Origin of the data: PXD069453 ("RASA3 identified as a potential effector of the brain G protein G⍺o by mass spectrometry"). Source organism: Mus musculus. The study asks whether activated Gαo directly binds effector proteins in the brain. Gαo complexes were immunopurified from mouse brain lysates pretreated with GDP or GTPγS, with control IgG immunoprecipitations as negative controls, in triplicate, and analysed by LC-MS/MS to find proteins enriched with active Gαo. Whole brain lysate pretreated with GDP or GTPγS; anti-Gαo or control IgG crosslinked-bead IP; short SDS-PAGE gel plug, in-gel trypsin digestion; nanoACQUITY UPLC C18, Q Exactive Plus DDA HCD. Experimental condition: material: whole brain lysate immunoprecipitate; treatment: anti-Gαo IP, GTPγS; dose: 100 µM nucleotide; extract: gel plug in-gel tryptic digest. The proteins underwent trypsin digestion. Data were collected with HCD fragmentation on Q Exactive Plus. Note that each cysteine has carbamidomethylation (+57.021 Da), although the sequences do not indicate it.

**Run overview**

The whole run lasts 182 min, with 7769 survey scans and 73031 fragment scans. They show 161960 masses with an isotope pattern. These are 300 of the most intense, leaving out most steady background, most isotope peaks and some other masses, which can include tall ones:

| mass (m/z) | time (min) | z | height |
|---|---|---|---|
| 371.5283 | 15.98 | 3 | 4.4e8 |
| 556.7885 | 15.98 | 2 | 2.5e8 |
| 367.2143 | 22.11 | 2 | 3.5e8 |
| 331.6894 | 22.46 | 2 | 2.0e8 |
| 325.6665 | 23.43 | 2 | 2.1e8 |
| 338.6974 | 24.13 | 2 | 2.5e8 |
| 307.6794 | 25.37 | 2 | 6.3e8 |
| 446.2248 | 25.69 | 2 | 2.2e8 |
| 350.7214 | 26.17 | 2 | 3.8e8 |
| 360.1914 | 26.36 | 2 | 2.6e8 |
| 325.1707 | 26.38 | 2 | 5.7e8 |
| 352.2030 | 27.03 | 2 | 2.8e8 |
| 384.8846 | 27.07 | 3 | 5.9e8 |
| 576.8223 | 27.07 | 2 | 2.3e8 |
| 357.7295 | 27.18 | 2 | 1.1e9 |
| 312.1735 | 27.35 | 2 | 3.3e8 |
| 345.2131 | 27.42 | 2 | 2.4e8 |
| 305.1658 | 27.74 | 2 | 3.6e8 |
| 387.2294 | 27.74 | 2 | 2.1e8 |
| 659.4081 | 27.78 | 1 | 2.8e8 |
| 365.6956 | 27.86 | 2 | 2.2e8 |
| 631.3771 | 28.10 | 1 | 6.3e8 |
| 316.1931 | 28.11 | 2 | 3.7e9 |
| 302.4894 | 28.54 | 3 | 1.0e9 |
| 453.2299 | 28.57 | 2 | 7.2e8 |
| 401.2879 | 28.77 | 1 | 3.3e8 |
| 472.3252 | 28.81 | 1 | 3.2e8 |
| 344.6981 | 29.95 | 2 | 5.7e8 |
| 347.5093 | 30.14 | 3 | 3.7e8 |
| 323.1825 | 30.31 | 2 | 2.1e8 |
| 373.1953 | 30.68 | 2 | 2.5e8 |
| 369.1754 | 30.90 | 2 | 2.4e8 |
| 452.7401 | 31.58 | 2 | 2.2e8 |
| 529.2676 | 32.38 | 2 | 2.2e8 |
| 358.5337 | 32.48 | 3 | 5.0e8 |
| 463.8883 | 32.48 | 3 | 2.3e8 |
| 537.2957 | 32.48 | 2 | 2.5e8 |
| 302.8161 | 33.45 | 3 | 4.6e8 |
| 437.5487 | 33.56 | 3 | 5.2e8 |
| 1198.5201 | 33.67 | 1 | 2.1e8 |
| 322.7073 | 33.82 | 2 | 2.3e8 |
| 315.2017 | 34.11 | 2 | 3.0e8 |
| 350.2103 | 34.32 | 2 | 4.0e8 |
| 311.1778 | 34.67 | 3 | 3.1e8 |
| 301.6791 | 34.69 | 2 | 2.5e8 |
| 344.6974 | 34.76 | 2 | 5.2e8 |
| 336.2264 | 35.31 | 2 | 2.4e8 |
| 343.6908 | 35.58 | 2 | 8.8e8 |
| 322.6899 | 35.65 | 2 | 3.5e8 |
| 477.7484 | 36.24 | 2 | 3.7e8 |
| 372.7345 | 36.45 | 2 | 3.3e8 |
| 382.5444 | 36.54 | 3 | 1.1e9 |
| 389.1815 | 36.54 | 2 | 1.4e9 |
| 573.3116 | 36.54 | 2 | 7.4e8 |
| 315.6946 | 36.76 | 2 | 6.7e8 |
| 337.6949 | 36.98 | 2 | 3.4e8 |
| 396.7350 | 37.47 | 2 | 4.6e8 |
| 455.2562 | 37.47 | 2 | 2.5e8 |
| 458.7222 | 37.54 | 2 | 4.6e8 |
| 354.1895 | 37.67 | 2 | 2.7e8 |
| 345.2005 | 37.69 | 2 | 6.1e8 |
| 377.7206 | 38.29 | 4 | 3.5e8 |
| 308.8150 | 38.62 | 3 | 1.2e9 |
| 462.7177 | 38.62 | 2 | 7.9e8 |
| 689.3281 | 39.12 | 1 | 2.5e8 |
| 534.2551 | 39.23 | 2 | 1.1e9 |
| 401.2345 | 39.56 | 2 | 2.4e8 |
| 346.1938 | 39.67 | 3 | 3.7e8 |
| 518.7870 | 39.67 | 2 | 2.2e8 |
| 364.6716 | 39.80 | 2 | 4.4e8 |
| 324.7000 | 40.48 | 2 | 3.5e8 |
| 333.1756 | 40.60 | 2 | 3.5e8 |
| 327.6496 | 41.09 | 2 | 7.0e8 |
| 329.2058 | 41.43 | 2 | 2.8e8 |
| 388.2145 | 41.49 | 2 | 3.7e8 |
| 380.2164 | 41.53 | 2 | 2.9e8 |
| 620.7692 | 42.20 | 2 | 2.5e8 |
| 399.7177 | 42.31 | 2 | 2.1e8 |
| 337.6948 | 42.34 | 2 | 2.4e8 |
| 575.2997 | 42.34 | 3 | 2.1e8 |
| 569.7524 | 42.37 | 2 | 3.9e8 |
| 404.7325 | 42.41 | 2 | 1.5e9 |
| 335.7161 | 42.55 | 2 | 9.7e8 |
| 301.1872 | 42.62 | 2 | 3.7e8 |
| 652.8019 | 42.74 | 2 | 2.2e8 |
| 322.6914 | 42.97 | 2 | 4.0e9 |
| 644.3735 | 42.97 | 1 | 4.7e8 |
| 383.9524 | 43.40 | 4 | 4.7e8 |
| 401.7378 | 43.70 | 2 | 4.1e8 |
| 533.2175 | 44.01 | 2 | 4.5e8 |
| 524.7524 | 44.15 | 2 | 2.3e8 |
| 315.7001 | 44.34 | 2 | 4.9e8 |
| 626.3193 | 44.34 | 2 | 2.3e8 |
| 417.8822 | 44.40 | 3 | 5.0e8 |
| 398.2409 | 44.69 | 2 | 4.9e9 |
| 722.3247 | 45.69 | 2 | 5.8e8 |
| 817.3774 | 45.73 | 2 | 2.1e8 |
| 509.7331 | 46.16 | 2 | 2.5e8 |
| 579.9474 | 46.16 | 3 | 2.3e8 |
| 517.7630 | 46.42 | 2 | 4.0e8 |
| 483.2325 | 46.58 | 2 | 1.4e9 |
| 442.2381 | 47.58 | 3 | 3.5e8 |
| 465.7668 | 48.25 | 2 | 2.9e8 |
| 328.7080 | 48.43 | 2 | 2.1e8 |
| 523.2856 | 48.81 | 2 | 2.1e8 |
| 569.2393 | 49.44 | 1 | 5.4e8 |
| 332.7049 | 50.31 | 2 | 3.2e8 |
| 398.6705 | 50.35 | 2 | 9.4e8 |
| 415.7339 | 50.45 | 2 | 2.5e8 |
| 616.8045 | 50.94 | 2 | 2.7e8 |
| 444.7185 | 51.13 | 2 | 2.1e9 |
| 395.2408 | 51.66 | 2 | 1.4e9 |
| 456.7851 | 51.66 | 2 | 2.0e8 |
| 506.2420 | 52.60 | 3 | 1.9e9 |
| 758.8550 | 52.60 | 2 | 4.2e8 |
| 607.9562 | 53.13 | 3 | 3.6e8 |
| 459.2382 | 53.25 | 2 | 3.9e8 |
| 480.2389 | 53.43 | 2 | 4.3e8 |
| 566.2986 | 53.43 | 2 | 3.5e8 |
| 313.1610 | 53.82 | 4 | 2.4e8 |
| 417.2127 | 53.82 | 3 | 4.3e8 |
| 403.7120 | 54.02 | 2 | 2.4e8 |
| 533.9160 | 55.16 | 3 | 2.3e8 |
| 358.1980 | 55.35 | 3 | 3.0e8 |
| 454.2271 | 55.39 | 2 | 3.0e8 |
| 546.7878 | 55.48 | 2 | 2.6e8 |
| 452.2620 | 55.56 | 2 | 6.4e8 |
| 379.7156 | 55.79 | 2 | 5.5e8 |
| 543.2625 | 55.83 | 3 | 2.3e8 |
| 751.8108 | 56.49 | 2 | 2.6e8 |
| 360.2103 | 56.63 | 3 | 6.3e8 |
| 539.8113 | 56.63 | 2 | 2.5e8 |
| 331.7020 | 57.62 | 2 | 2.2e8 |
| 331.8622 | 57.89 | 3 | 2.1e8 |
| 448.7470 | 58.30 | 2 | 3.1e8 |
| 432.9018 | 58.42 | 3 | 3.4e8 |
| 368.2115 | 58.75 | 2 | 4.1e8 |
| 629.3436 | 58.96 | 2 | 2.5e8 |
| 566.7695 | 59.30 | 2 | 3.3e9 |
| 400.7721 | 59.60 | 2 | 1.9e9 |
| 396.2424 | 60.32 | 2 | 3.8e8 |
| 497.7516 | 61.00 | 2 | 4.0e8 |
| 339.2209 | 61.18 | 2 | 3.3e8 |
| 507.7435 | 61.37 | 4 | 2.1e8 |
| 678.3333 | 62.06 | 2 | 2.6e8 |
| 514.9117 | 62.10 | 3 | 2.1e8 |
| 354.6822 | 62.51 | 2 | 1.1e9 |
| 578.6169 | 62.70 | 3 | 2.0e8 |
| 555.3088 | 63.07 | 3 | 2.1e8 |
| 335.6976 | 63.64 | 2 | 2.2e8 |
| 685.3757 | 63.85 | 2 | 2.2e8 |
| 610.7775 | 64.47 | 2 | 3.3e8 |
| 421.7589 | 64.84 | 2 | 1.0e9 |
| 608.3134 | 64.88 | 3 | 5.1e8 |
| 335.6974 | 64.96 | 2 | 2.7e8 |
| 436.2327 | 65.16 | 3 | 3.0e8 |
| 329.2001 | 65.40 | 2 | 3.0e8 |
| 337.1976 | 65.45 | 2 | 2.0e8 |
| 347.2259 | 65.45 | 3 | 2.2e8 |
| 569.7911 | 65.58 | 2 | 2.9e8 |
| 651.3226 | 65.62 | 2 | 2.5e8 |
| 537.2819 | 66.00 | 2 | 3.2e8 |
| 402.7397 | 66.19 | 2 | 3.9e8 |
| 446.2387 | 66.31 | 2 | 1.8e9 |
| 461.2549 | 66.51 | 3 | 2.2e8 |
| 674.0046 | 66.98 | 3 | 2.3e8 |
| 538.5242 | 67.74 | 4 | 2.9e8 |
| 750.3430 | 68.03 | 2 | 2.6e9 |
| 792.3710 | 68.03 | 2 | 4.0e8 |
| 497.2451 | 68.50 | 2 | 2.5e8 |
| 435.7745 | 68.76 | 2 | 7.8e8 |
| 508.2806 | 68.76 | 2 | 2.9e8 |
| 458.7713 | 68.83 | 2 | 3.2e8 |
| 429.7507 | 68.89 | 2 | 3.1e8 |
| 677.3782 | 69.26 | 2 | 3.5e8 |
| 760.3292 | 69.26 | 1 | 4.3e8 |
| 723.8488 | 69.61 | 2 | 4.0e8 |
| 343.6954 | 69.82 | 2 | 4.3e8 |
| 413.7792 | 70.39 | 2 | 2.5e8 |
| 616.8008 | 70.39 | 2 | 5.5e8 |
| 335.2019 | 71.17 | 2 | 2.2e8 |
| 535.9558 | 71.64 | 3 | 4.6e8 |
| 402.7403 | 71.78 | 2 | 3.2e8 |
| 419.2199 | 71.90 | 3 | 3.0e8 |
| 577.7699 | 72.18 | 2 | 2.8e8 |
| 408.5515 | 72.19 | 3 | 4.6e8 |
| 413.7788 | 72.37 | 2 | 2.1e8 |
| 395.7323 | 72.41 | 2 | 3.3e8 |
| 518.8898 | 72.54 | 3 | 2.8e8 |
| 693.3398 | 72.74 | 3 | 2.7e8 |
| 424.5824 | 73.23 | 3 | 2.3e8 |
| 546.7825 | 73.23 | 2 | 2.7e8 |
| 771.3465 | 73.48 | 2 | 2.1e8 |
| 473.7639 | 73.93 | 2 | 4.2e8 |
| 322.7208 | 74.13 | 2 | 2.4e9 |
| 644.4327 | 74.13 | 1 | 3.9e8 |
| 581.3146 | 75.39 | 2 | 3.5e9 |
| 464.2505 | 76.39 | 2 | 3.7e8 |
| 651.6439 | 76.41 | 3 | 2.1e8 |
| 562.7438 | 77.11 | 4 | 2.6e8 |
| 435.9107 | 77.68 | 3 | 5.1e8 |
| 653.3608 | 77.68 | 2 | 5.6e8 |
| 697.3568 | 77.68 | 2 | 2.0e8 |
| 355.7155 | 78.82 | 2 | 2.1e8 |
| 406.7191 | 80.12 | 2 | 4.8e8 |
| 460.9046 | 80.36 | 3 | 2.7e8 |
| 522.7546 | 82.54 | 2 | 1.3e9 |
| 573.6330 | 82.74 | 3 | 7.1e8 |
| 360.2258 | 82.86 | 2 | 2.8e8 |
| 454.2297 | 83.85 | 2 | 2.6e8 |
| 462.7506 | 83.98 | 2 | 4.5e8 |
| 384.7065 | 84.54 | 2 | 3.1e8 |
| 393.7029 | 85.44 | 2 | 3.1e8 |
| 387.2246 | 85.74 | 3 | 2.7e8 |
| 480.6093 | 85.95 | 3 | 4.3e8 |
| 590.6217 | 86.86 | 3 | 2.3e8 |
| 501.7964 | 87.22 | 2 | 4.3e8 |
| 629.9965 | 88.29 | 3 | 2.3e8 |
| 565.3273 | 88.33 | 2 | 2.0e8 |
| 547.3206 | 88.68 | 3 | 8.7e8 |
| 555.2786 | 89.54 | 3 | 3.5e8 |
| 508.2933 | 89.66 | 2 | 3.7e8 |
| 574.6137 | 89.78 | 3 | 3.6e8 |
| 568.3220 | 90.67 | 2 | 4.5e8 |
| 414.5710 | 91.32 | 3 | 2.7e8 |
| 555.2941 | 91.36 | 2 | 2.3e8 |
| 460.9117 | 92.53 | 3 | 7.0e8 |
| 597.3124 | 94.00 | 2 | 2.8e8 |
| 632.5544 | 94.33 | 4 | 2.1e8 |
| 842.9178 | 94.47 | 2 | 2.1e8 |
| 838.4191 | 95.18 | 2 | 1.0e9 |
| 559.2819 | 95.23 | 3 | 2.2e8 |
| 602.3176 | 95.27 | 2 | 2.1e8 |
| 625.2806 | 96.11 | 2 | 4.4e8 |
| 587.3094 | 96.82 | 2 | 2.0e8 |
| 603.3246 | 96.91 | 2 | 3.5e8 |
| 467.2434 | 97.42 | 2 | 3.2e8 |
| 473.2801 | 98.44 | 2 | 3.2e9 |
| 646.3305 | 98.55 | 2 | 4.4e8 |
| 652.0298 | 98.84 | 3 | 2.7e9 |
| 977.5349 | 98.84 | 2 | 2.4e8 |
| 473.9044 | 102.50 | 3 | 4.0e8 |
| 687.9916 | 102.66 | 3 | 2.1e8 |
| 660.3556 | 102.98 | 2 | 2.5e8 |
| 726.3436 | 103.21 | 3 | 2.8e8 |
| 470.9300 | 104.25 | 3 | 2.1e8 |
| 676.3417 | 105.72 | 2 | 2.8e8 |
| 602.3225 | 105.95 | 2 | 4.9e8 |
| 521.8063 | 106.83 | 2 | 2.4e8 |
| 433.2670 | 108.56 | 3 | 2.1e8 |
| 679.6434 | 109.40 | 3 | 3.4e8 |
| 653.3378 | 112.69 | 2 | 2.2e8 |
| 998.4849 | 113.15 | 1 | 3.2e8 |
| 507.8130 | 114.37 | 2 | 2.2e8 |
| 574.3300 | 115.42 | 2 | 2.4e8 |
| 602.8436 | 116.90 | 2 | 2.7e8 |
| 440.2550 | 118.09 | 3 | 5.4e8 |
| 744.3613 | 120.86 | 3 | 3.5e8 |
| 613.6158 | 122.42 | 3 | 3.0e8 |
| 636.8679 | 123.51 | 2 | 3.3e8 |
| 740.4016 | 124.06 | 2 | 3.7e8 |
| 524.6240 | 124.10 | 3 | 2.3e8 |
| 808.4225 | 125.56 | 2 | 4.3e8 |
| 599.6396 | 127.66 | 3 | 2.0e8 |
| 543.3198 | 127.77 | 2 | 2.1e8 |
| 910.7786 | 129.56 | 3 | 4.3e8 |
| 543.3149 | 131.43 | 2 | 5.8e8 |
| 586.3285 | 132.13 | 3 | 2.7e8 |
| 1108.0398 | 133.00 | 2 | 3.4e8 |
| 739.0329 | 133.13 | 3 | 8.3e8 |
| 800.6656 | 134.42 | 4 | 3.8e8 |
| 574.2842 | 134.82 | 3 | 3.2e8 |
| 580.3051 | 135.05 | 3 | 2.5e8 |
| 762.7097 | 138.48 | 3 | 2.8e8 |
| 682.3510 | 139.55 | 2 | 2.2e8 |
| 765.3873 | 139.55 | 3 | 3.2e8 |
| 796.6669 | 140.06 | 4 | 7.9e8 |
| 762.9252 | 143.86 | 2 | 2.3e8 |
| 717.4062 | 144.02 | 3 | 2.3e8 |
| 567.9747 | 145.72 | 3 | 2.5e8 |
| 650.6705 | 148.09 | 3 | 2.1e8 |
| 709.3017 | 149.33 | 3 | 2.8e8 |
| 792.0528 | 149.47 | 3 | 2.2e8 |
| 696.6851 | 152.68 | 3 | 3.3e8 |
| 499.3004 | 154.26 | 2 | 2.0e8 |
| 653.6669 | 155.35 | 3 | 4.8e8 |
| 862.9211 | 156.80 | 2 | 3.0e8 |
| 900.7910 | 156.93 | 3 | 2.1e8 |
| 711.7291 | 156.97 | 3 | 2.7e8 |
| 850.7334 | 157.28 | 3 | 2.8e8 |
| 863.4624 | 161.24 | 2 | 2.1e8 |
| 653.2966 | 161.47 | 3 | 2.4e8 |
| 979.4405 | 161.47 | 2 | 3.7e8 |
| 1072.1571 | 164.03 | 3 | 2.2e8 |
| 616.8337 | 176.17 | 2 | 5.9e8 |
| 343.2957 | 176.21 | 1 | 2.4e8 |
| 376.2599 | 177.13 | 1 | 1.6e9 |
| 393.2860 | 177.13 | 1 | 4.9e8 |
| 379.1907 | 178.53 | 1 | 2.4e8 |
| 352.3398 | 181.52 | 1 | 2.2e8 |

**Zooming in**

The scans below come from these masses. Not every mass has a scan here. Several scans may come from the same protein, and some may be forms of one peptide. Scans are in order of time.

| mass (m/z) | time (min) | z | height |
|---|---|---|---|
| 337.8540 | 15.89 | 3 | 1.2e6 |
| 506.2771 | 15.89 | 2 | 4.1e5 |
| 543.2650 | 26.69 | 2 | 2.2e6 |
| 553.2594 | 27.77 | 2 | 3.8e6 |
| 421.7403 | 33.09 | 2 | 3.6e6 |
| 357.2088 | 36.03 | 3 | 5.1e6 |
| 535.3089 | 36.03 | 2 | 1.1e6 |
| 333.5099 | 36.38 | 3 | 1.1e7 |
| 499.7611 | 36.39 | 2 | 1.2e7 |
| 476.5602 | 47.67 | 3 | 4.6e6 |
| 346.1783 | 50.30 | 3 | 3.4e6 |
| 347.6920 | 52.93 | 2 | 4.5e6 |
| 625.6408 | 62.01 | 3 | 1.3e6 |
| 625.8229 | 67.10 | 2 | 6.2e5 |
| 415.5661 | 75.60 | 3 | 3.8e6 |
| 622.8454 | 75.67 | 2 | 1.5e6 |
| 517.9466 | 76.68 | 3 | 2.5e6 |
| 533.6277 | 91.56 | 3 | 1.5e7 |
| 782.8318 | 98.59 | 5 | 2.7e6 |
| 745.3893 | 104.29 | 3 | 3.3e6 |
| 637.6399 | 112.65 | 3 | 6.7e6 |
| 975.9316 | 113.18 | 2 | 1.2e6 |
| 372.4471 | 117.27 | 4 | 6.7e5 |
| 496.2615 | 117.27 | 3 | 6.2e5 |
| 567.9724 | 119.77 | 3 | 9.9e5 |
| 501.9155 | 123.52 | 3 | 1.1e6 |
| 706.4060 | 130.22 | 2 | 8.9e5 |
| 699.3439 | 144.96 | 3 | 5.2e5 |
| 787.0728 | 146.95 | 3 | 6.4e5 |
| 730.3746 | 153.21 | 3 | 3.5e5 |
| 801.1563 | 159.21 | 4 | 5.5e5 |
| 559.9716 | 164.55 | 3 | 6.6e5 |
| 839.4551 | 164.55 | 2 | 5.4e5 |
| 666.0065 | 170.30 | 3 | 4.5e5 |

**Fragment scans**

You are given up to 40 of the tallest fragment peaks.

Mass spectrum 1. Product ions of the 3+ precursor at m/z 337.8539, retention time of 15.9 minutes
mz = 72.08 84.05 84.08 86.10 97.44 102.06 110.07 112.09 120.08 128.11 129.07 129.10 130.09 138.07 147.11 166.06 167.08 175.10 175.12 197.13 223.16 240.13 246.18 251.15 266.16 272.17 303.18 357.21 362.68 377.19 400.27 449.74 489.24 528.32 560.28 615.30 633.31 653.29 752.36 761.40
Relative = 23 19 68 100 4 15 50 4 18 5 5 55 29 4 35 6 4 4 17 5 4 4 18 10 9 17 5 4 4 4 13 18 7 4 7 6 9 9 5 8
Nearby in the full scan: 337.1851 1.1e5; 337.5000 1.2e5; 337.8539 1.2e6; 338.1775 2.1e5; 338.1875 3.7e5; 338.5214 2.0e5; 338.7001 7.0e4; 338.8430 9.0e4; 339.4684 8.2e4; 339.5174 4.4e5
Peptide call: LHKEEEVK
Posterior probability: 99%
Not ruled out: -
Assignments: 86.10: immonium L/I, 84.08: immonium K-NH3, 129.10: y(1)-H2O, 110.07: immonium H, 147.11: y(1), 130.09: y(1)-NH3, 72.08: immonium V, 84.05: immonium E-H2O, 449.74: y(7)^2+, 246.18: y(2), 102.06: immonium E, 251.15: b(2), 266.16: int. HK, 633.31: y(5), 761.40: y(6), 615.30: y(5)-H2O, 357.21: y(3)-H2O, 223.16: a(2)

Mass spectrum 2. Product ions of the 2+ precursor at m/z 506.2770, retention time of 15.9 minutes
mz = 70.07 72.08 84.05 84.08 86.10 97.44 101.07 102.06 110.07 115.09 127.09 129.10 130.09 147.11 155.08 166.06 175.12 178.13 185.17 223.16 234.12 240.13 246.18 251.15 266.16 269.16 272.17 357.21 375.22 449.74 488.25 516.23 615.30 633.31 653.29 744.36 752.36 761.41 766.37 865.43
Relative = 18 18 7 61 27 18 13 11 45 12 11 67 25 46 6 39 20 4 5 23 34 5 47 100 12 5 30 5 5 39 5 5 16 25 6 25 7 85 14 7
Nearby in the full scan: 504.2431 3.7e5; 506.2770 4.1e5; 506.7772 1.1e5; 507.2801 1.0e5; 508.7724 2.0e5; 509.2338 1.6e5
Same neutral mass as scan 1, at another charge and at about the same time. The peaks in common include that scan's b(2), y(1), y(2), y(5), y(6) and y(7)^2+.
Peptide call: LHKEEEVK
Posterior probability: 99%
Not ruled out: -
Assignments: 251.15: b(2), 761.41: y(6), 129.10: y(1)-H2O, 84.08: immonium K-NH3, 246.18: y(2), 147.11: y(1), 110.07: immonium H, 449.74: y(7)^2+, 86.10: immonium L/I, 633.31: y(5), 130.09: y(1)-NH3, 223.16: a(2), 72.08: immonium V, 615.30: y(5)-H2O, 766.37: b(6), 266.16: int. HK, 102.06: immonium E, 84.05: immonium E-H2O, 357.21: y(3)-H2O, 375.22: y(3), 516.23: int. KEEE

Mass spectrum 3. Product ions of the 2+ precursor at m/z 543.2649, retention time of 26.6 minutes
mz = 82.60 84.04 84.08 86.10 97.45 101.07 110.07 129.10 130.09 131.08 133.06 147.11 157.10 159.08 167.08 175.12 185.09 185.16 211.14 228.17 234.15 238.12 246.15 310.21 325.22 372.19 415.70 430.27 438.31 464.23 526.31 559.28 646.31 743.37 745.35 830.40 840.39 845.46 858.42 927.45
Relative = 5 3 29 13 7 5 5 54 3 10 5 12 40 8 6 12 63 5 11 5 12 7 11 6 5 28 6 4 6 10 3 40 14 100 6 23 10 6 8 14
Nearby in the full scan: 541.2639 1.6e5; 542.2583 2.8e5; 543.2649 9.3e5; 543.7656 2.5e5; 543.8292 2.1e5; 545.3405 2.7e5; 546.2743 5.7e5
Peptide call: ASPSPSPSEAR
Posterior probability: 99%
Not ruled out: -
Assignments: 743.37: y(7), 185.09: int. SP, 157.10: int. SP-CO, 559.28: y(5), 372.19: y(7)^2+, 830.40: y(8), 927.45: y(9), 646.31: y(6), 175.12: y(1), 246.15: y(2), 464.23: y(9)^2+, 131.08: a(2), 159.08: b(2), 238.12: b(3)-H2O, 415.70: y(8)^2+, 167.08: int. SP-H2O, 84.04: immonium E-H2O

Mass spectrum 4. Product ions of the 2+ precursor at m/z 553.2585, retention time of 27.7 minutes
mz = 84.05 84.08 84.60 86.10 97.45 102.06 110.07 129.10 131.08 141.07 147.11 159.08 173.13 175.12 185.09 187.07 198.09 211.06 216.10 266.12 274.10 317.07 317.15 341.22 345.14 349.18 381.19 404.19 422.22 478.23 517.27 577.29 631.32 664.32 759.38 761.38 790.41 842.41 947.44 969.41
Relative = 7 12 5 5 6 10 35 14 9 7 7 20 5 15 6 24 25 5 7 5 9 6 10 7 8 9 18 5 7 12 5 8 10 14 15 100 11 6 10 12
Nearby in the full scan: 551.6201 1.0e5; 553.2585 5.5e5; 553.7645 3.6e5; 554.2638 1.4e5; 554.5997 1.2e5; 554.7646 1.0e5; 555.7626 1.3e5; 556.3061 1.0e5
Peptide call: ASGEPSVESSR
Posterior probability: 99%
Not ruled out: -
Assignments: 761.38: y(7), 198.09: b(3)-H2O, 187.07: int. GE, 159.08: b(2), 381.19: y(7)^2+, 175.12: y(1), 664.32: y(6), 478.23: y(4), 947.44: y(9), 317.15: a(4), 102.06: immonium E, 274.10: int. SGE, 349.18: y(3), 131.08: a(2), 345.14: b(4), 577.29: y(5), 216.10: b(3), 141.07: b(2)-H2O, 84.05: immonium E-H2O, 185.09: int. PS

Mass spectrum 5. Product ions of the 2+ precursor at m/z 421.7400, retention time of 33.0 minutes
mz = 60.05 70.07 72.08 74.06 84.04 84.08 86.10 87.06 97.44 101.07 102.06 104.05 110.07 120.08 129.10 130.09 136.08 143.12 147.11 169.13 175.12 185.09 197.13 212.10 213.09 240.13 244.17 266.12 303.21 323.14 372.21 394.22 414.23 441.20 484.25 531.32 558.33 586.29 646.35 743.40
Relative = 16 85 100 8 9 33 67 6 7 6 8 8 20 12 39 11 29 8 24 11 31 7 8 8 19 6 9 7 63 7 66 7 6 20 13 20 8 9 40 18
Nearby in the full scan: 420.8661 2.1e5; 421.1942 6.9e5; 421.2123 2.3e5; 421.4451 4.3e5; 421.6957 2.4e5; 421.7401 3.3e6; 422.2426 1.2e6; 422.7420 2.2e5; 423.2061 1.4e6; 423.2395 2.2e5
Peptide call: VPDLDKR
Posterior probability: 99%
Not ruled out: -
Assignments: 72.08: immonium V, 70.07: immonium P, 86.10: immonium L/I, 372.21: y(6)^2+, 303.21: y(2), 646.35: y(5), 84.08: immonium K-NH3, 175.12: y(1), 531.32: y(4), 441.20: int. PDLD, 213.09: int. PD, 743.40: y(6), 169.13: a(2), 197.13: b(2), 185.09: int. PD-CO

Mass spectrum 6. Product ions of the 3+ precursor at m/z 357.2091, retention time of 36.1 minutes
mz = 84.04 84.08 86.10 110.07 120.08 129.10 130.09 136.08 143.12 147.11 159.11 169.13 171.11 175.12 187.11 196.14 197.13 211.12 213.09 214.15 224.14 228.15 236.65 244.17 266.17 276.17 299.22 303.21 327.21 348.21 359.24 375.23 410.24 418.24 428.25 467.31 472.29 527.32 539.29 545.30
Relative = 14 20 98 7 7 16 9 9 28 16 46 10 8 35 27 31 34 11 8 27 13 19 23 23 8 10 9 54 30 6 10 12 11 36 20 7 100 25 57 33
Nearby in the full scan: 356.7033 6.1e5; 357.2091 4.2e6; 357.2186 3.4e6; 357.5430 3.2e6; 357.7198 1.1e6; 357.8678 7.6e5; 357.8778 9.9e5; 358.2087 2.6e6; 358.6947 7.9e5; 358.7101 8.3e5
Peptide call: ARVPDLDKR
Posterior probability: 99%
Not ruled out: -
Assignments: 86.10: immonium L/I, 539.29: b(5), 303.21: y(2), 418.24: y(3), 175.12: y(1), 327.21: b(3), 84.08: immonium K-NH3, 228.15: b(2), 211.12: b(2)-NH3, 299.22: a(3), 266.17: y(4)^2+

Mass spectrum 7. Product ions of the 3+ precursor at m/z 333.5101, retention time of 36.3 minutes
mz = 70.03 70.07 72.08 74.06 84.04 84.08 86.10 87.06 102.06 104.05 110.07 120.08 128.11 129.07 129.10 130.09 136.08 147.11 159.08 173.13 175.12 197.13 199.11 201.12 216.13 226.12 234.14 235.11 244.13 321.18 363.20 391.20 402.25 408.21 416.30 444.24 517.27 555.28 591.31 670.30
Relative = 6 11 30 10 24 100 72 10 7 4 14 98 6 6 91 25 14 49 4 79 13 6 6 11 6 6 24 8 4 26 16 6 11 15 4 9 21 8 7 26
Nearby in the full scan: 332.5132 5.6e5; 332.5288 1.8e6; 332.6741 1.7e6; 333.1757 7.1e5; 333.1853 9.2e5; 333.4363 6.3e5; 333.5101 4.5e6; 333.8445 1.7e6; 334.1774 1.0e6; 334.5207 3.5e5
Peptide call: SLKDFSSSK
Posterior probability: 99%
Not ruled out: -
Assignments: 84.08: immonium K-NH3, 120.08: immonium F, 129.10: y(1)-H2O, 173.13: a(2), 86.10: immonium L/I, 147.11: y(1), 321.18: y(3), 670.30: y(6), 130.09: y(1)-NH3, 234.14: y(2), 408.21: y(4), 201.12: b(2), 74.06: y(1)^2+, 444.24: b(4), 555.28: y(5), 235.11: int. FS, 591.31: b(5), 391.20: int. KDF, 216.13: y(2)-H2O, 244.13: int. KD

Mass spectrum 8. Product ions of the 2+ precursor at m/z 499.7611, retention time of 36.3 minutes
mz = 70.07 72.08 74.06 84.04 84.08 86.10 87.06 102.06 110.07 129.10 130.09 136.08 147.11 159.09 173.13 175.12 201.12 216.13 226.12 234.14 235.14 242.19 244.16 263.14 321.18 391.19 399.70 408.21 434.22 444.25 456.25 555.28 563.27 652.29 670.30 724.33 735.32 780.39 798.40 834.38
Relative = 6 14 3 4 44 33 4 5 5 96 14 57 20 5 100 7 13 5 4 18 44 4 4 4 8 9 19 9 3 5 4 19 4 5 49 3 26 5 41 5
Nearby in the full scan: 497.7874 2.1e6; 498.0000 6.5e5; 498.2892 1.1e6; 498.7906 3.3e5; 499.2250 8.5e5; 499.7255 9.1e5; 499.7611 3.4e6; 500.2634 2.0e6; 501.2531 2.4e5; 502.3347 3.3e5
The same neutral mass as scan 7, at another charge and at about the same time. Shared peaks include scan 7's b(2), b(4), y(1), y(2), y(3), y(4), y(5) and y(6).
Peptide call: SLKDFSSSK
Posterior probability: 99%
Not ruled out: -
Assignments: 173.13: a(2), 129.10: y(1)-H2O, 670.30: y(6), 84.08: immonium K-NH3, 798.40: y(7), 86.10: immonium L/I, 147.11: y(1), 399.70: y(7)^2+, 555.28: y(5), 234.14: y(2), 130.09: y(1)-NH3, 201.12: b(2), 408.21: y(4), 391.19: y(7)-NH3^2+, 321.18: y(3), 780.39: y(7)-H2O, 652.29: y(6)-H2O, 216.13: y(2)-H2O, 444.25: b(4), 456.25: y(8)^2+, 242.19: int. LK

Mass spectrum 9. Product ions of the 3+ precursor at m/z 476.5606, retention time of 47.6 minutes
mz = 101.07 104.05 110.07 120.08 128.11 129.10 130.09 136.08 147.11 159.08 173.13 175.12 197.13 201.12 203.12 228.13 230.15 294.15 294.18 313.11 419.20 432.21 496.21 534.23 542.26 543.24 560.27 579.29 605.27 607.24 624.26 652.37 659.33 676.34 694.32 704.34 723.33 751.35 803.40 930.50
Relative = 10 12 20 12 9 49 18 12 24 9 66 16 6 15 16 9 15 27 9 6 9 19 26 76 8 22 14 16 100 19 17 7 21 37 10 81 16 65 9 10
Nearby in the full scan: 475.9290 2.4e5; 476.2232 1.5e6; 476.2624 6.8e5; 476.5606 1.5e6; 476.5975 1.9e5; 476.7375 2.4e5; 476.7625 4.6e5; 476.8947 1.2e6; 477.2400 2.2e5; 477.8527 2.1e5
Peptide call: unassigned

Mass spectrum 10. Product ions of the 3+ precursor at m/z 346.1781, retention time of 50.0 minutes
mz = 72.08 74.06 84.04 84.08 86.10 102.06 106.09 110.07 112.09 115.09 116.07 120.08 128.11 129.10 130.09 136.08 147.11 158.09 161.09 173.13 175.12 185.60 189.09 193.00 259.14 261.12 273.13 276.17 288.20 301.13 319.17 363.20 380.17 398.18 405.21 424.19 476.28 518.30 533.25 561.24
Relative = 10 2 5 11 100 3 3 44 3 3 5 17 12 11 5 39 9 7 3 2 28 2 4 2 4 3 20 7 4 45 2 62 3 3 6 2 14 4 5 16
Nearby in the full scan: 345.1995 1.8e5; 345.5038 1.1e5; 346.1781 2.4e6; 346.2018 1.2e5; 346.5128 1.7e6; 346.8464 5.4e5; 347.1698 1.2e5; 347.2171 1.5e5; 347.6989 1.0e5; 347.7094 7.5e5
Peptide call: HYPYISTR
Posterior probability: 99%
Not ruled out: -
Assignments: 86.10: immonium L/I, 363.20: y(3), 301.13: b(2), 110.07: immonium H, 136.08: immonium Y, 175.12: y(1), 273.13: a(2), 561.24: b(4), 476.28: y(4), 276.17: y(2), 158.09: y(1)-NH3, 533.25: a(4), 189.09: int. ST, 259.14: y(2)-NH3, 398.18: b(3), 161.09: int. ST-CO, 112.09: immonium R-NH3, 380.17: b(3)-H2O, 261.12: int. YP, 74.06: immonium T, 424.19: int. YPY

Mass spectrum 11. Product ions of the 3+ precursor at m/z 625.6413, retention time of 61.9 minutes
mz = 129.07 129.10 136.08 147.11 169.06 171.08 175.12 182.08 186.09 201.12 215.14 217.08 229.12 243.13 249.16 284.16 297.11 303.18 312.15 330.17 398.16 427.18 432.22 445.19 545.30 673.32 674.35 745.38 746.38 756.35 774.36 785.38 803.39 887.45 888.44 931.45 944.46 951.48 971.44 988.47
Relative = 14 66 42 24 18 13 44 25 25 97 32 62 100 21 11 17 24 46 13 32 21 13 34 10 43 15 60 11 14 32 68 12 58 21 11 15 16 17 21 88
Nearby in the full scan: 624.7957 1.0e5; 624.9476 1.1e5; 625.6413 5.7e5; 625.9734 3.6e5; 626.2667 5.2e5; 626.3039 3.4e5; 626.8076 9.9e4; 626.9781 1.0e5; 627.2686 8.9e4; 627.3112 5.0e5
Peptide call: none found

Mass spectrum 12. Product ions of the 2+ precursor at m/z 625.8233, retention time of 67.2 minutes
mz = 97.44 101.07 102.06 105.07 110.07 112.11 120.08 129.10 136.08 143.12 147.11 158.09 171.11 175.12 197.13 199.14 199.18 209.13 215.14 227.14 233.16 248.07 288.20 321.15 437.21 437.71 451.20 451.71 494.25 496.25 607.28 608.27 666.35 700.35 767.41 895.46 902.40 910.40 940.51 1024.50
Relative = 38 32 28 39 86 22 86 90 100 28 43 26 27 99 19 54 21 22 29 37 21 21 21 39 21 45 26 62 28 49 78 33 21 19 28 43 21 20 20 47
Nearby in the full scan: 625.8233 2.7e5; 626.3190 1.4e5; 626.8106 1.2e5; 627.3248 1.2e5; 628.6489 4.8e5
Peptide call: [Delta:H(2)C(2)]-ISEQTYQLSR
Posterior probability: 70%
Not ruled out: -
Assignments: 136.08: immonium Y, 175.12: y(1), 199.14: a(2), 1024.50: y(8), 895.46: y(7), 227.14: b(2), 101.07: immonium Q, 767.41: y(6), 102.06: immonium E, 158.09: y(1)-NH3, 112.11: a(1), 209.13: b(2)-H2O, 666.35: y(5)

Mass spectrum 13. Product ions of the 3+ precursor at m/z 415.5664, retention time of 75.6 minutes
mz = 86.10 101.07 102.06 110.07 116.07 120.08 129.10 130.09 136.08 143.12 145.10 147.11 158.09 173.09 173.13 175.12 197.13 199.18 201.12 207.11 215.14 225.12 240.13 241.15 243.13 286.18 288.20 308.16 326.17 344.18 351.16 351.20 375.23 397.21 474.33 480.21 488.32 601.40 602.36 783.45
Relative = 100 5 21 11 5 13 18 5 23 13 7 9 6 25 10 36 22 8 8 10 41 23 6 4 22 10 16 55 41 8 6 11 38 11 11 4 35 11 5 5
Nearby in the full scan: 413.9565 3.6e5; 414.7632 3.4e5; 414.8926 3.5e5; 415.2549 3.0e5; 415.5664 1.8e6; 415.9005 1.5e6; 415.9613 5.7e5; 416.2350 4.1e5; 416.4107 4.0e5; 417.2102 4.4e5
Peptide call: EKEEQLLSLR
Posterior probability: 98%
Not ruled out: -
Assignments: 86.10: immonium L/I, 375.23: y(3), 175.12: y(1), 488.32: y(4), 102.06: a(1), 288.20: y(2), 601.40: y(5), 158.09: y(1)-NH3, 240.13: b(2)-H2O, 101.07: immonium Q

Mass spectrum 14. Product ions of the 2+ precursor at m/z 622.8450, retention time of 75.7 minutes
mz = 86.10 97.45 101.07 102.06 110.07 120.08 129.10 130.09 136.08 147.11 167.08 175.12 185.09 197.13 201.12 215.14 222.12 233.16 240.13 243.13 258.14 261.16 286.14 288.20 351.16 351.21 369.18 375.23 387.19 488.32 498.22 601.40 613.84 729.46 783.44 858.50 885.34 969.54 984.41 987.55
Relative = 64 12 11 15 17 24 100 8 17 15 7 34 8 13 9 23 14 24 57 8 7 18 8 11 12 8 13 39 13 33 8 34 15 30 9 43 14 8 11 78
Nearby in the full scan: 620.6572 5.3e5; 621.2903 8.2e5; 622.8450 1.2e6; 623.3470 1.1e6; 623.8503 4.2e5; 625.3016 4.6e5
Same neutral mass as scan 13, at another charge and at about the same time. Shared peaks include scan 13's y(1), y(2), y(3), y(4) and y(5).
Peptide call: EKEEQLLSLR
Posterior probability: 99%
Not ruled out: -
Assignments: 987.55: y(8), 86.10: immonium L/I, 240.13: b(2)-H2O, 858.50: y(7), 375.23: y(3), 601.40: y(5), 175.12: y(1), 488.32: y(4), 729.46: y(6), 102.06: a(1), 613.84: prec-H2O^2+, 369.18: b(3)-H2O, 387.19: b(3), 288.20: y(2), 101.07: immonium Q, 201.12: int. LS, 969.54: y(8)-H2O, 498.22: b(4)-H2O, 258.14: b(2)

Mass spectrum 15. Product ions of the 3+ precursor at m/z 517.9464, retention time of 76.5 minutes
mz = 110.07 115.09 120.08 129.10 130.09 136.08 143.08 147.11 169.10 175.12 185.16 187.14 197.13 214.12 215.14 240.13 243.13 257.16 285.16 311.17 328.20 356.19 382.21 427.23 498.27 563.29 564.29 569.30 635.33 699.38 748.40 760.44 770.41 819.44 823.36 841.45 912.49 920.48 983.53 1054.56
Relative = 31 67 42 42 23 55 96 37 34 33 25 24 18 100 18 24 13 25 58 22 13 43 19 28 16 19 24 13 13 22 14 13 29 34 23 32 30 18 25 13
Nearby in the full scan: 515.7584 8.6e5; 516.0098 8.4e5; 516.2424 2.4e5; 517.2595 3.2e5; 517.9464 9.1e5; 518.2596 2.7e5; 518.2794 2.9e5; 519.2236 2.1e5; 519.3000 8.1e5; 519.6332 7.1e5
Peptide call: unidentified

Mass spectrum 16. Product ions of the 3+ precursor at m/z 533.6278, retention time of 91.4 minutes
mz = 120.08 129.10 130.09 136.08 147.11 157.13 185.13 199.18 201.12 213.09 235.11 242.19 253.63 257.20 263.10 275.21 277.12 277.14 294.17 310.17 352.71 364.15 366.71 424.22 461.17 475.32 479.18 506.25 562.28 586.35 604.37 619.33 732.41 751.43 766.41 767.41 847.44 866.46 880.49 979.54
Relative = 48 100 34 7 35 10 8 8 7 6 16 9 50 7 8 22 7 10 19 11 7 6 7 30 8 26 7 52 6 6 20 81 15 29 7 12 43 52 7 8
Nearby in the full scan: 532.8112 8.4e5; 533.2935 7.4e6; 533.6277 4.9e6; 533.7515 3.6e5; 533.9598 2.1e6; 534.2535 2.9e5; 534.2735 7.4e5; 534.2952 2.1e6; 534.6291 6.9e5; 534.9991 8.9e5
Peptide call: HRPDLLDFESLKK via the M+1 peak
Posterior probability: 90%
Not ruled out: -
Assignments: 129.10: y(1)-H2O, 619.33: b(5), 866.46: y(7), 506.25: b(4), 253.63: b(4)^2+, 120.08: immonium F, 847.44: b(7), 147.11: y(1), 130.09: y(1)-NH3, 424.22: b(7)^2+, 751.43: y(6), 475.32: y(4), 275.21: y(2), 604.37: y(5), 294.17: b(2), 235.11: int. DF-CO, 732.41: b(6), 310.17: b(5)^2+, 277.14: b(2)-NH3, 242.19: int. LK, 263.10: int. DF, 979.54: y(8), 201.12: int. SL, 257.20: y(2)-H2O, 366.71: b(6)^2+, 479.18: int. DFES, 277.12: int. FE, 562.28: b(9)^2+, 213.09: int. PD, 586.35: y(5)-H2O, 364.15: int. FES

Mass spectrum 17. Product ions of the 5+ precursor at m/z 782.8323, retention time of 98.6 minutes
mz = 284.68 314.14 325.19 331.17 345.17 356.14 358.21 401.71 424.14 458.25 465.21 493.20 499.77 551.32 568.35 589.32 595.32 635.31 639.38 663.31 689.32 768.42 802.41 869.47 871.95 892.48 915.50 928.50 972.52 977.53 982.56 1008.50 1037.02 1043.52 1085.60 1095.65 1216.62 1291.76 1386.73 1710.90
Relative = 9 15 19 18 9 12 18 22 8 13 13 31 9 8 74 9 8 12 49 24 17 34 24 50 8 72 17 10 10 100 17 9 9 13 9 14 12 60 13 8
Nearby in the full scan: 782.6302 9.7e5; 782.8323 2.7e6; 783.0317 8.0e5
Peptide call: no confident match

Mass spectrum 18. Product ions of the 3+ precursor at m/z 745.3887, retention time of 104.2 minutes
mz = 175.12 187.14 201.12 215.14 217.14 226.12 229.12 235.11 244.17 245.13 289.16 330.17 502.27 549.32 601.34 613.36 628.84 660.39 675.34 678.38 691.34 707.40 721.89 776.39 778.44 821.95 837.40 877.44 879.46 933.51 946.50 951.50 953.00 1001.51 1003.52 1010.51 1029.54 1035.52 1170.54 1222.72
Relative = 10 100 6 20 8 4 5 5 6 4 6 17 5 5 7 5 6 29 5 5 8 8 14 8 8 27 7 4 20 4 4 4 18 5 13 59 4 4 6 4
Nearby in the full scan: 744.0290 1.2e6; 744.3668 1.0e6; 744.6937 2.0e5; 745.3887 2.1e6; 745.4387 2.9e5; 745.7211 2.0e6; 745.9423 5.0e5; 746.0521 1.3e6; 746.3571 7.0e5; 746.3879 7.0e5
Peptide call: TIDFDSLSVGR[Methyl]GSGQVVAQQR
Posterior probability: 85%
Not ruled out: -
Assignments: 187.14: a(2), 1010.51: y(19)^2+, 821.95: y(16)^2+, 215.14: b(2), 879.46: y(17)^2+, 953.00: y(18)^2+, 330.17: b(3), 721.89: y(14)^2+, 175.12: y(1), 778.44: y(15)^2+, 601.34: y(5), 201.12: int. SL, 628.84: y(12)^2+, 1001.51: y(19)-H2O^2+, 675.34: b(13)^2+, 229.12: int. ID, 502.27: y(4), 678.38: y(13)^2+, 1029.54: y(10)

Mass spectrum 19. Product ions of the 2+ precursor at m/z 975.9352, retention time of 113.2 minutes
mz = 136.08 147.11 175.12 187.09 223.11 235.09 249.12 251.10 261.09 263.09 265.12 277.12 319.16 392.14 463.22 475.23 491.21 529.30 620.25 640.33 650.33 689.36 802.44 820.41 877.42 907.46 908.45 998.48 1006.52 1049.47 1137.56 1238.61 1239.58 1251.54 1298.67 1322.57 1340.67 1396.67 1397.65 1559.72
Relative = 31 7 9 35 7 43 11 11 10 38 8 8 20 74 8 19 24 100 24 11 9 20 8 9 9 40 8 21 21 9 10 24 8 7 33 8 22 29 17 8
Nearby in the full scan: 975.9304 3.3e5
Peptide call: MMEYGTTMVSYQPLGDK
Posterior probability: 99%
Not ruled out: -
Assignments: 529.30: y(5), 235.09: a(2), 907.46: y(8), 263.09: b(2), 136.08: immonium Y, 1396.67: y(13), 1238.61: y(11), 1006.52: y(9), 319.16: y(3), 251.10: int. SY, 640.33: y(6)-NH3, 261.09: int. ME, 1137.56: y(10), 820.41: y(7), 1559.72: y(14), 223.11: int. SY-CO, 147.11: y(1)

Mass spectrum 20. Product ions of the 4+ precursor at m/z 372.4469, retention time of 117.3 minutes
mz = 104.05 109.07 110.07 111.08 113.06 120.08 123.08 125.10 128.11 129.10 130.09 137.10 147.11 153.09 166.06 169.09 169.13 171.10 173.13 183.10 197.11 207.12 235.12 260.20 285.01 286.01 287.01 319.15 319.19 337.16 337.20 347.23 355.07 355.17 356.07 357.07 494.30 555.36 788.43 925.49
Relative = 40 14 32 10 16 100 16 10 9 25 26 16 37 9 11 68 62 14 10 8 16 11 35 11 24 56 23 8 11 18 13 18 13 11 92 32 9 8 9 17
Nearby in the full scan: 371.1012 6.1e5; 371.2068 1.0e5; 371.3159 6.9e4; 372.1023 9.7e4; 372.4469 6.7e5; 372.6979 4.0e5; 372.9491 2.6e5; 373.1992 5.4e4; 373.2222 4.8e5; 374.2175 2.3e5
Peptide call: MPVPHHFFFSLK
Posterior probability: 99%
Not ruled out: -
Assignments: 120.08: immonium F, 104.05: immonium M, 147.11: y(1), 110.07: immonium H, 130.09: y(1)-NH3, 129.10: y(1)-H2O, 347.23: y(3), 925.49: y(7), 260.20: y(2), 788.43: y(6), 494.30: y(4)

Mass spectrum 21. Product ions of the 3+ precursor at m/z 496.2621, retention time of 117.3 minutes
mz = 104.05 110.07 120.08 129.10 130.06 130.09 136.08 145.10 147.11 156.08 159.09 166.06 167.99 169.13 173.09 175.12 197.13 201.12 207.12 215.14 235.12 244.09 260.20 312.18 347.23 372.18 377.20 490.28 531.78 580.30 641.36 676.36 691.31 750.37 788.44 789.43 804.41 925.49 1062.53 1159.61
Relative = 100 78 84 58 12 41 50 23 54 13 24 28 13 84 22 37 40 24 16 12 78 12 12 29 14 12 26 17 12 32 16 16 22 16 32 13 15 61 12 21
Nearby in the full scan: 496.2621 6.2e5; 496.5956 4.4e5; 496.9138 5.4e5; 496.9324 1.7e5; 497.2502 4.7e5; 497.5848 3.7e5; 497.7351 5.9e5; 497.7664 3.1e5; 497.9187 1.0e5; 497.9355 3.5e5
Same neutral mass as scan 20, at another charge and at about the same time. The peaks in common include scan 20's y(1), y(2), y(3), y(6) and y(7).
Peptide call: MPVPHHFFFSLK
Posterior probability: 99%
Not ruled out: -
Assignments: 104.05: immonium M, 169.13: int. PV-CO, 120.08: immonium F, 235.12: int. PH, 110.07: immonium H, 925.49: y(7), 129.10: y(1)-H2O, 147.11: y(1), 130.09: y(1)-NH3, 197.13: int. PV, 580.30: y(9)^2+, 788.44: y(6), 312.18: y(5)-H2O^2+, 201.12: int. SL, 1159.61: y(9), 207.12: int. PH-CO, 641.36: y(5), 347.23: y(3), 372.18: int. PHH, 531.78: y(8)^2+, 1062.53: y(8), 260.20: y(2)

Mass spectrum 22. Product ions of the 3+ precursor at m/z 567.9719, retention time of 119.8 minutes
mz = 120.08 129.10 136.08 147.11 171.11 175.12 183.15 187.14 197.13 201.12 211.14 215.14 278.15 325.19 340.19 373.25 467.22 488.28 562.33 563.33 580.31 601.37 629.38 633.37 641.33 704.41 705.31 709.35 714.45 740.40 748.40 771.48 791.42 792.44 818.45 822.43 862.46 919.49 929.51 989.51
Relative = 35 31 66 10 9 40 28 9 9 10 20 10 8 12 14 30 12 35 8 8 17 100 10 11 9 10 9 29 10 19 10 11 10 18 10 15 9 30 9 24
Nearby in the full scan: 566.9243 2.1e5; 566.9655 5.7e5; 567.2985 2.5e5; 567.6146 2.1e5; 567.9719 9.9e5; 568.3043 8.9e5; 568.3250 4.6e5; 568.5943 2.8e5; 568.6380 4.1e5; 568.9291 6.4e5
Peptide call: DKDTLSIHYLMLPR
Posterior probability: 65%
Not ruled out: -
Assignments: 136.08: immonium Y, 175.12: y(1), 792.44: y(6), 629.38: y(5), 929.51: y(7)
Probably co-isolated: FEACNYPLELYER (3+, m/z 568.60): 467.22: y(3), 580.31: y(4), 709.35: y(5), 822.43: y(6), 919.49: y(7)

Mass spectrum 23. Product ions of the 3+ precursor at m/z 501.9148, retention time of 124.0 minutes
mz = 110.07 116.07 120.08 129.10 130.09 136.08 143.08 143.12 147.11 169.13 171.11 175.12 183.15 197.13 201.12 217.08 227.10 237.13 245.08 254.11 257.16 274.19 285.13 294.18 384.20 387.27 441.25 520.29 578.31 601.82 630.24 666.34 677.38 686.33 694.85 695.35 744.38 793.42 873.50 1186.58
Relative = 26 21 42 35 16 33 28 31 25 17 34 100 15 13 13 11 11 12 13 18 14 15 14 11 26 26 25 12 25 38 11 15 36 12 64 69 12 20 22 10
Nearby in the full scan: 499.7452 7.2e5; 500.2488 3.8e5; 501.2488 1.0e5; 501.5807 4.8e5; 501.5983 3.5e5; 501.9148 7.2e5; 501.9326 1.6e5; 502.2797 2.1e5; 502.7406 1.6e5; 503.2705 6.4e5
Peptide call: EVAPDFELDAELR
Posterior probability: 60%
Not ruled out: HMKSHTDERPHK via the M+1 peak, 10%
The fragments do not clearly separate these candidates.
Assignments (first sequence): 175.12: y(1), 120.08: immonium F, 201.12: a(2), 1186.58: y(10)-H2O

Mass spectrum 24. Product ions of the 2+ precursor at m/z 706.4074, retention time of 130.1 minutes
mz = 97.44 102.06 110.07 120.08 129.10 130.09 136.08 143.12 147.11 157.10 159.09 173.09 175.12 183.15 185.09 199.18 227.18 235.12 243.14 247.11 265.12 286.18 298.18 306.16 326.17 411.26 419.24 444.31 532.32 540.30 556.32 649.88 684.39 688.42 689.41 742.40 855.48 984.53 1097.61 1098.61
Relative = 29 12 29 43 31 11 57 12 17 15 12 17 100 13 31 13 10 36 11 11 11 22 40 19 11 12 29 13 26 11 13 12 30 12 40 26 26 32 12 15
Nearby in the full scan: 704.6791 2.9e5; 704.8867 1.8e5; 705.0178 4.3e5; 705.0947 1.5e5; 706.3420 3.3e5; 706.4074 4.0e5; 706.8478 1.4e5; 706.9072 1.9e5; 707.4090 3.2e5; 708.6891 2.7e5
Peptide call: [Delta:H(2)C(2)]-LASELLEWIRR
Posterior probability: 35%
Not ruled out: [Delta:H(2)C(2)]-LASLELEWIRR, 5%
These differ by one swap of neighbours.
Assignments (first sequence): 175.12: y(1), 298.18: b(3), 742.40: y(5)-NH3, 855.48: y(6)-NH3, 1098.61: y(8)-NH3 13C, 183.15: a(2), 444.31: y(3), 1097.61: y(8)-NH3, 102.06: immonium E, 159.09: immonium W, 540.30: b(5)

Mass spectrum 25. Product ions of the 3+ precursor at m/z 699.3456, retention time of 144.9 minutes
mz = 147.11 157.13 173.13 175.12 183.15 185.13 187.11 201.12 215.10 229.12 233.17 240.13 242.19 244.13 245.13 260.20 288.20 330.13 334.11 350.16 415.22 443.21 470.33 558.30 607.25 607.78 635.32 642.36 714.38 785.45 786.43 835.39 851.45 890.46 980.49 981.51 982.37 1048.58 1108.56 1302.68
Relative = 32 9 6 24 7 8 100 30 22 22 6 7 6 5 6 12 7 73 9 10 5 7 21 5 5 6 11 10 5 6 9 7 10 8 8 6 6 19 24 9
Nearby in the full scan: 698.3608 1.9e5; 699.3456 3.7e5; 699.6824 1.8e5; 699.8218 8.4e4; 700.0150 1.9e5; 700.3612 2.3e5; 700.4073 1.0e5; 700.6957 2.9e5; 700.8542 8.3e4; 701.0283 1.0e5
Peptide call: N[Deamidated]VDLLSDMVQEHDEPILK
Posterior probability: 98%
Not ruled out: -
Assignments: 187.11: a(2), 330.13: b(3), 147.11: y(1), 201.12: int. LS, 1108.56: y(9), 229.12: int. DL, 215.10: b(2), 470.33: y(4), 260.20: y(2), 851.45: y(7), 334.11: int. SDM, 443.21: b(4), 242.19: y(2)-H2O, 173.13: int. LS-CO, 415.22: a(4)

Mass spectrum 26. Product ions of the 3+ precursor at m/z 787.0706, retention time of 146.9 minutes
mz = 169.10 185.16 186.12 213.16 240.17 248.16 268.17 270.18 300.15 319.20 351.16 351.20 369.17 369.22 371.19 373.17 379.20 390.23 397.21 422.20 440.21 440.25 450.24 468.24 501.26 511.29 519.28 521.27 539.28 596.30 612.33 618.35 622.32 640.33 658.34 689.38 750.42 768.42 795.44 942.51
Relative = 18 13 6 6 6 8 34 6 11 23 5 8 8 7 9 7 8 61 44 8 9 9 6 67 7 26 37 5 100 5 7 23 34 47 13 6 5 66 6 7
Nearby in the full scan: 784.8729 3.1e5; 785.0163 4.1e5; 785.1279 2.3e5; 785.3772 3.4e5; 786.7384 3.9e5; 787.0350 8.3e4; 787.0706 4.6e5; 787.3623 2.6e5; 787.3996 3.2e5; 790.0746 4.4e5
Peptide call: APADLASEGPKLEDPPAPHLFGK via the M+2 peak
Posterior probability: 30%
Not ruled out: -
Assignments: 539.28: b(6), 468.24: b(5), 640.33: b(13)^2+, 397.21: int. PADL, 511.29: a(6), 169.10: b(2), 300.15: int. ADL, 440.25: a(5), 371.19: int. ADLA, 351.20: y(3), 450.24: b(5)-H2O, 186.12: y(2)-H2O, 521.27: b(6)-H2O

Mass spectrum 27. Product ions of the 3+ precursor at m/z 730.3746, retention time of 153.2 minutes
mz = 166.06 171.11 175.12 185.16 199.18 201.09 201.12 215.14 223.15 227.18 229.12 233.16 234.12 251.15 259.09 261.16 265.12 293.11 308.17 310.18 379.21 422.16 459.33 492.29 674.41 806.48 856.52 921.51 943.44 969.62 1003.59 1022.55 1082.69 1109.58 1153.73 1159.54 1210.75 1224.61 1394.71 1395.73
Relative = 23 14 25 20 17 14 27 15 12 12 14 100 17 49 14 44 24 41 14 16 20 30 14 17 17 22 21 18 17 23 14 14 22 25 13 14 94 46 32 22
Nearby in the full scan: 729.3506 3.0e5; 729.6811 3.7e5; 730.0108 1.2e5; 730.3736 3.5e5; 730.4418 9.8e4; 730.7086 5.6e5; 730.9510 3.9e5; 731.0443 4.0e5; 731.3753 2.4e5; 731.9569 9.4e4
Peptide call: FLYEELGLDSTDAFEALKK
Posterior probability: 90%
Not ruled out: -
Assignments: 233.16: a(2), 1224.61: y(11), 261.16: b(2), 1394.71: y(13), 422.16: int. YEE, 1109.58: y(10), 806.48: y(7), 921.51: y(8), 459.33: y(4), 1022.55: y(9)

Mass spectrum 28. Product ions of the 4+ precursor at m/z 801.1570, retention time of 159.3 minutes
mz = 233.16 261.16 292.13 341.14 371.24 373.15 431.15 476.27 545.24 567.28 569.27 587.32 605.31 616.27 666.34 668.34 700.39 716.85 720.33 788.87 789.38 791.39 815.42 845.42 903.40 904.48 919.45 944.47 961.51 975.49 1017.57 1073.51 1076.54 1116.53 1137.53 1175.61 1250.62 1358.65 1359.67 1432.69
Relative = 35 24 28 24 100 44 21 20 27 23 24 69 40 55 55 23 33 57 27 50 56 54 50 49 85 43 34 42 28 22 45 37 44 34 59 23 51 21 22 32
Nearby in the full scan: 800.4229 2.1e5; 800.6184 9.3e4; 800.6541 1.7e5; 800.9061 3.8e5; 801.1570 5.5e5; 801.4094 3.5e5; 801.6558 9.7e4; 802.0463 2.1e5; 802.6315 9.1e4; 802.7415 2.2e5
Peptide call: GQMIHVPESSAILFLGSPCVDKLDELMGR via the M+2 peak
Posterior probability: 90%
Not ruled out: -
Assignments: 1137.53: b(11), 716.85: y(12)^2+, 789.38: y(14)^2+ 13C, 666.34: b(6), 1250.62: b(12), 788.87: y(14)^2+, 845.42: y(15)^2+, 1076.54: y(9), 605.31: y(5), 233.16: int. LF-CO, 1432.69: y(12), 961.51: y(8), 720.33: y(6), 569.27: b(11)^2+, 261.16: int. LF, 1175.61: y(10), 975.49: y(17)^2+, 476.27: y(4)

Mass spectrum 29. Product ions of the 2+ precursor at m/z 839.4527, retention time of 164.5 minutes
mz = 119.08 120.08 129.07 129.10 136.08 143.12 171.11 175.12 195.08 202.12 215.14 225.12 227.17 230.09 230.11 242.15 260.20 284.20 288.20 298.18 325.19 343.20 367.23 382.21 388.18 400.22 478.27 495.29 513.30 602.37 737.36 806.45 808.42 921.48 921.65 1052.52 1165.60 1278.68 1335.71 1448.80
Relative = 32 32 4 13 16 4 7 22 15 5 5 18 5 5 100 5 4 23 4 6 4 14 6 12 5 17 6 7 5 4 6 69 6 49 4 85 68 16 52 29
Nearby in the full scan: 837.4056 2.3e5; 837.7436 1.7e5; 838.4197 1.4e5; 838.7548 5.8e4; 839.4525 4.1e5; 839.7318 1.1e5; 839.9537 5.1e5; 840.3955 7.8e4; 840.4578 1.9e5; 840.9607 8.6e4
Peptide call: TQLGLLMDGFNSLLR
Posterior probability: 99%
Not ruled out: -
Assignments: 230.11: b(2), 1052.52: y(9), 806.45: y(7), 1165.60: y(10), 1335.71: y(12), 921.48: y(8), 120.08: immonium F, 1448.80: y(13), 284.20: int. LGL, 175.12: y(1), 400.22: b(4), 1278.68: y(11), 343.20: b(3), 382.21: b(4)-H2O, 495.29: b(5)-H2O, 171.11: int. LG, 242.15: int. QL, 227.17: int. LL, 513.30: b(5), 202.12: a(2), 288.20: y(2), 325.19: b(3)-H2O, 143.12: int. LG-CO, 602.37: y(5)

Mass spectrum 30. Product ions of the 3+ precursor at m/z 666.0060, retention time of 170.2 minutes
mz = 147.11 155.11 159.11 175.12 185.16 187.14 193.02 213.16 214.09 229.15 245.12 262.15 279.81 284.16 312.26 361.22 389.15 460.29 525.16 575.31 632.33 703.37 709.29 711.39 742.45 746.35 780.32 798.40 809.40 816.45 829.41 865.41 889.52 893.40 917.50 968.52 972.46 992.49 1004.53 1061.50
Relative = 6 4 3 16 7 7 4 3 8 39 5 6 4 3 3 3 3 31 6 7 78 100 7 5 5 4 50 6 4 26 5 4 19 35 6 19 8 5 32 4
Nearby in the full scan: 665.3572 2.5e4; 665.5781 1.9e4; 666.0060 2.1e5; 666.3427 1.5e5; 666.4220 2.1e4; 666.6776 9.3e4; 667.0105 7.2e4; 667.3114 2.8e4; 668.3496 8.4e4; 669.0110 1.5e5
Peptide call: FM[Oxidation]DDIAALVSTIAGDVVSR
Posterior probability: 99%
Not ruled out: -
Assignments: 703.37: y(7), 632.33: y(6), 780.32: b(7), 893.40: b(8), 1004.53: y(10), 460.29: y(4), 816.45: y(8), 175.12: y(1), 709.29: b(6), 185.16: int. LV-CO, 575.31: y(5), 917.50: y(9), 262.15: y(2), 525.16: b(4), 829.41: b(8)-CH4SO, 245.12: y(2)-NH3, 865.41: a(8), 1061.50: b(10)-H2O, 213.16: int. LV, 361.22: y(3)

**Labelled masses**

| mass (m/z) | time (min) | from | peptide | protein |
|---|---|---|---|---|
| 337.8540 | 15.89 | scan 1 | LHKEEEVK | Iars1 |
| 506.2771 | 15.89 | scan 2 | LHKEEEVK | Iars1 |
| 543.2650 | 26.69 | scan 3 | ASPSPSPSEAR | Prrt2 |
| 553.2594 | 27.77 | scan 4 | ASGEPSVESSR | Dpysl2 |
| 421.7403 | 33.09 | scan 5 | VPDLDKR | Gabarapl1 |
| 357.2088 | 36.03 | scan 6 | ARVPDLDKR | Gabarapl1 |
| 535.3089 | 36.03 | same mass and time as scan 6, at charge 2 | ARVPDLDKR | Gabarapl1 |
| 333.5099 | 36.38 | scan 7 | SLKDFSSSK | Stxbp1 |
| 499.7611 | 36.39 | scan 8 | SLKDFSSSK | Stxbp1 |
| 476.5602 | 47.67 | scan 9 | not assigned | - |
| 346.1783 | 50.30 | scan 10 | HYPYISTR | Stxbp1 |
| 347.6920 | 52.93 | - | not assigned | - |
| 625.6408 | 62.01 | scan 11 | not assigned | - |
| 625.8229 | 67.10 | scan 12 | [Delta:H(2)C(2)]-ISEQTYQLSR (uncertain) | Stxbp1, if the peptide is right |
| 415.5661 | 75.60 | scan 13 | EKEEQLLSLR | Lzts3 |
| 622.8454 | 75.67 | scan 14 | EKEEQLLSLR | Lzts3 |
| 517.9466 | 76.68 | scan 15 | not assigned | - |
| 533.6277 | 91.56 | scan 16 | HRPDLLDFESLKK via the M+1 peak | Sptbn2 |
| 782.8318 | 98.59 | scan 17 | not assigned | - |
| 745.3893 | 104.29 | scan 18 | TIDFDSLSVGR[Methyl]GSGQVVAQQR | Dpysl2 |
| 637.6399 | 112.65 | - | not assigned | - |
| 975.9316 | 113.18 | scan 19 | MMEYGTTMVSYQPLGDK | Gad2 |
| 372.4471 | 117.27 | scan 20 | MPVPHHFFFSLK | a variant or close relative of Dock3 |
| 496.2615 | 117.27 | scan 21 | MPVPHHFFFSLK | a variant or close relative of Dock3 |
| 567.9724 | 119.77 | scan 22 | DKDTLSIHYLMLPR (uncertain) | Iars1, if the peptide is right |
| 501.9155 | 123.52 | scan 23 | EVAPDFELDAELR (uncertain) | Ttn, if the peptide is right |
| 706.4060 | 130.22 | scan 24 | [Delta:H(2)C(2)]-LASELLEWIRR (only a guess) | Actn2 (or a close relative), if the peptide is right |
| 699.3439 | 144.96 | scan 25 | N[Deamidated]VDLLSDMVQEHDEPILK | Nap1l1 |
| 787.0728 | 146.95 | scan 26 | APADLASEGPKLEDPPAPHLFGK via the M+2 peak (only a guess) | Lzts3, if the peptide is right |
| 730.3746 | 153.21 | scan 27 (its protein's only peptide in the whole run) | FLYEELGLDSTDAFEALKK | Prepl (rests on one peptide) |
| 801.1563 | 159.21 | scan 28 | GQMIHVPESSAILFLGSPCVDKLDELMGR via the M+2 peak | Gucy1a2 |
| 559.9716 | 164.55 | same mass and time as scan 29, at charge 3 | TQLGLLMDGFNSLLR | Sacm1l |
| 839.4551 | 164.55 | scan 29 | TQLGLLMDGFNSLLR | Sacm1l |
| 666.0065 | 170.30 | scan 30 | FM[Oxidation]DDIAALVSTIAGDVVSR | Dock7 |

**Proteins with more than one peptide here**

- Scans 4 and 18: 2 peptides of Dihydropyrimidinase-related protein 2 (Dpysl2, A0AAQ4VMY7). These scans cover residues 49-69 and 85-95 of its 673 residues.
- Scans 5 and 6: 2 peptides of Gamma-aminobutyric acid receptor-associated protein-like 1 (Gabarapl1, Q8R3R8). These scans cover residues 39-47 of its 117 residues.
- Scans 7, 8 and 10: 2 peptides of Syntaxin-binding protein 1 (Stxbp1, O08599). These scans cover residues 306-314 and 498-505 of its 594 residues. Scan 12 may belong here too.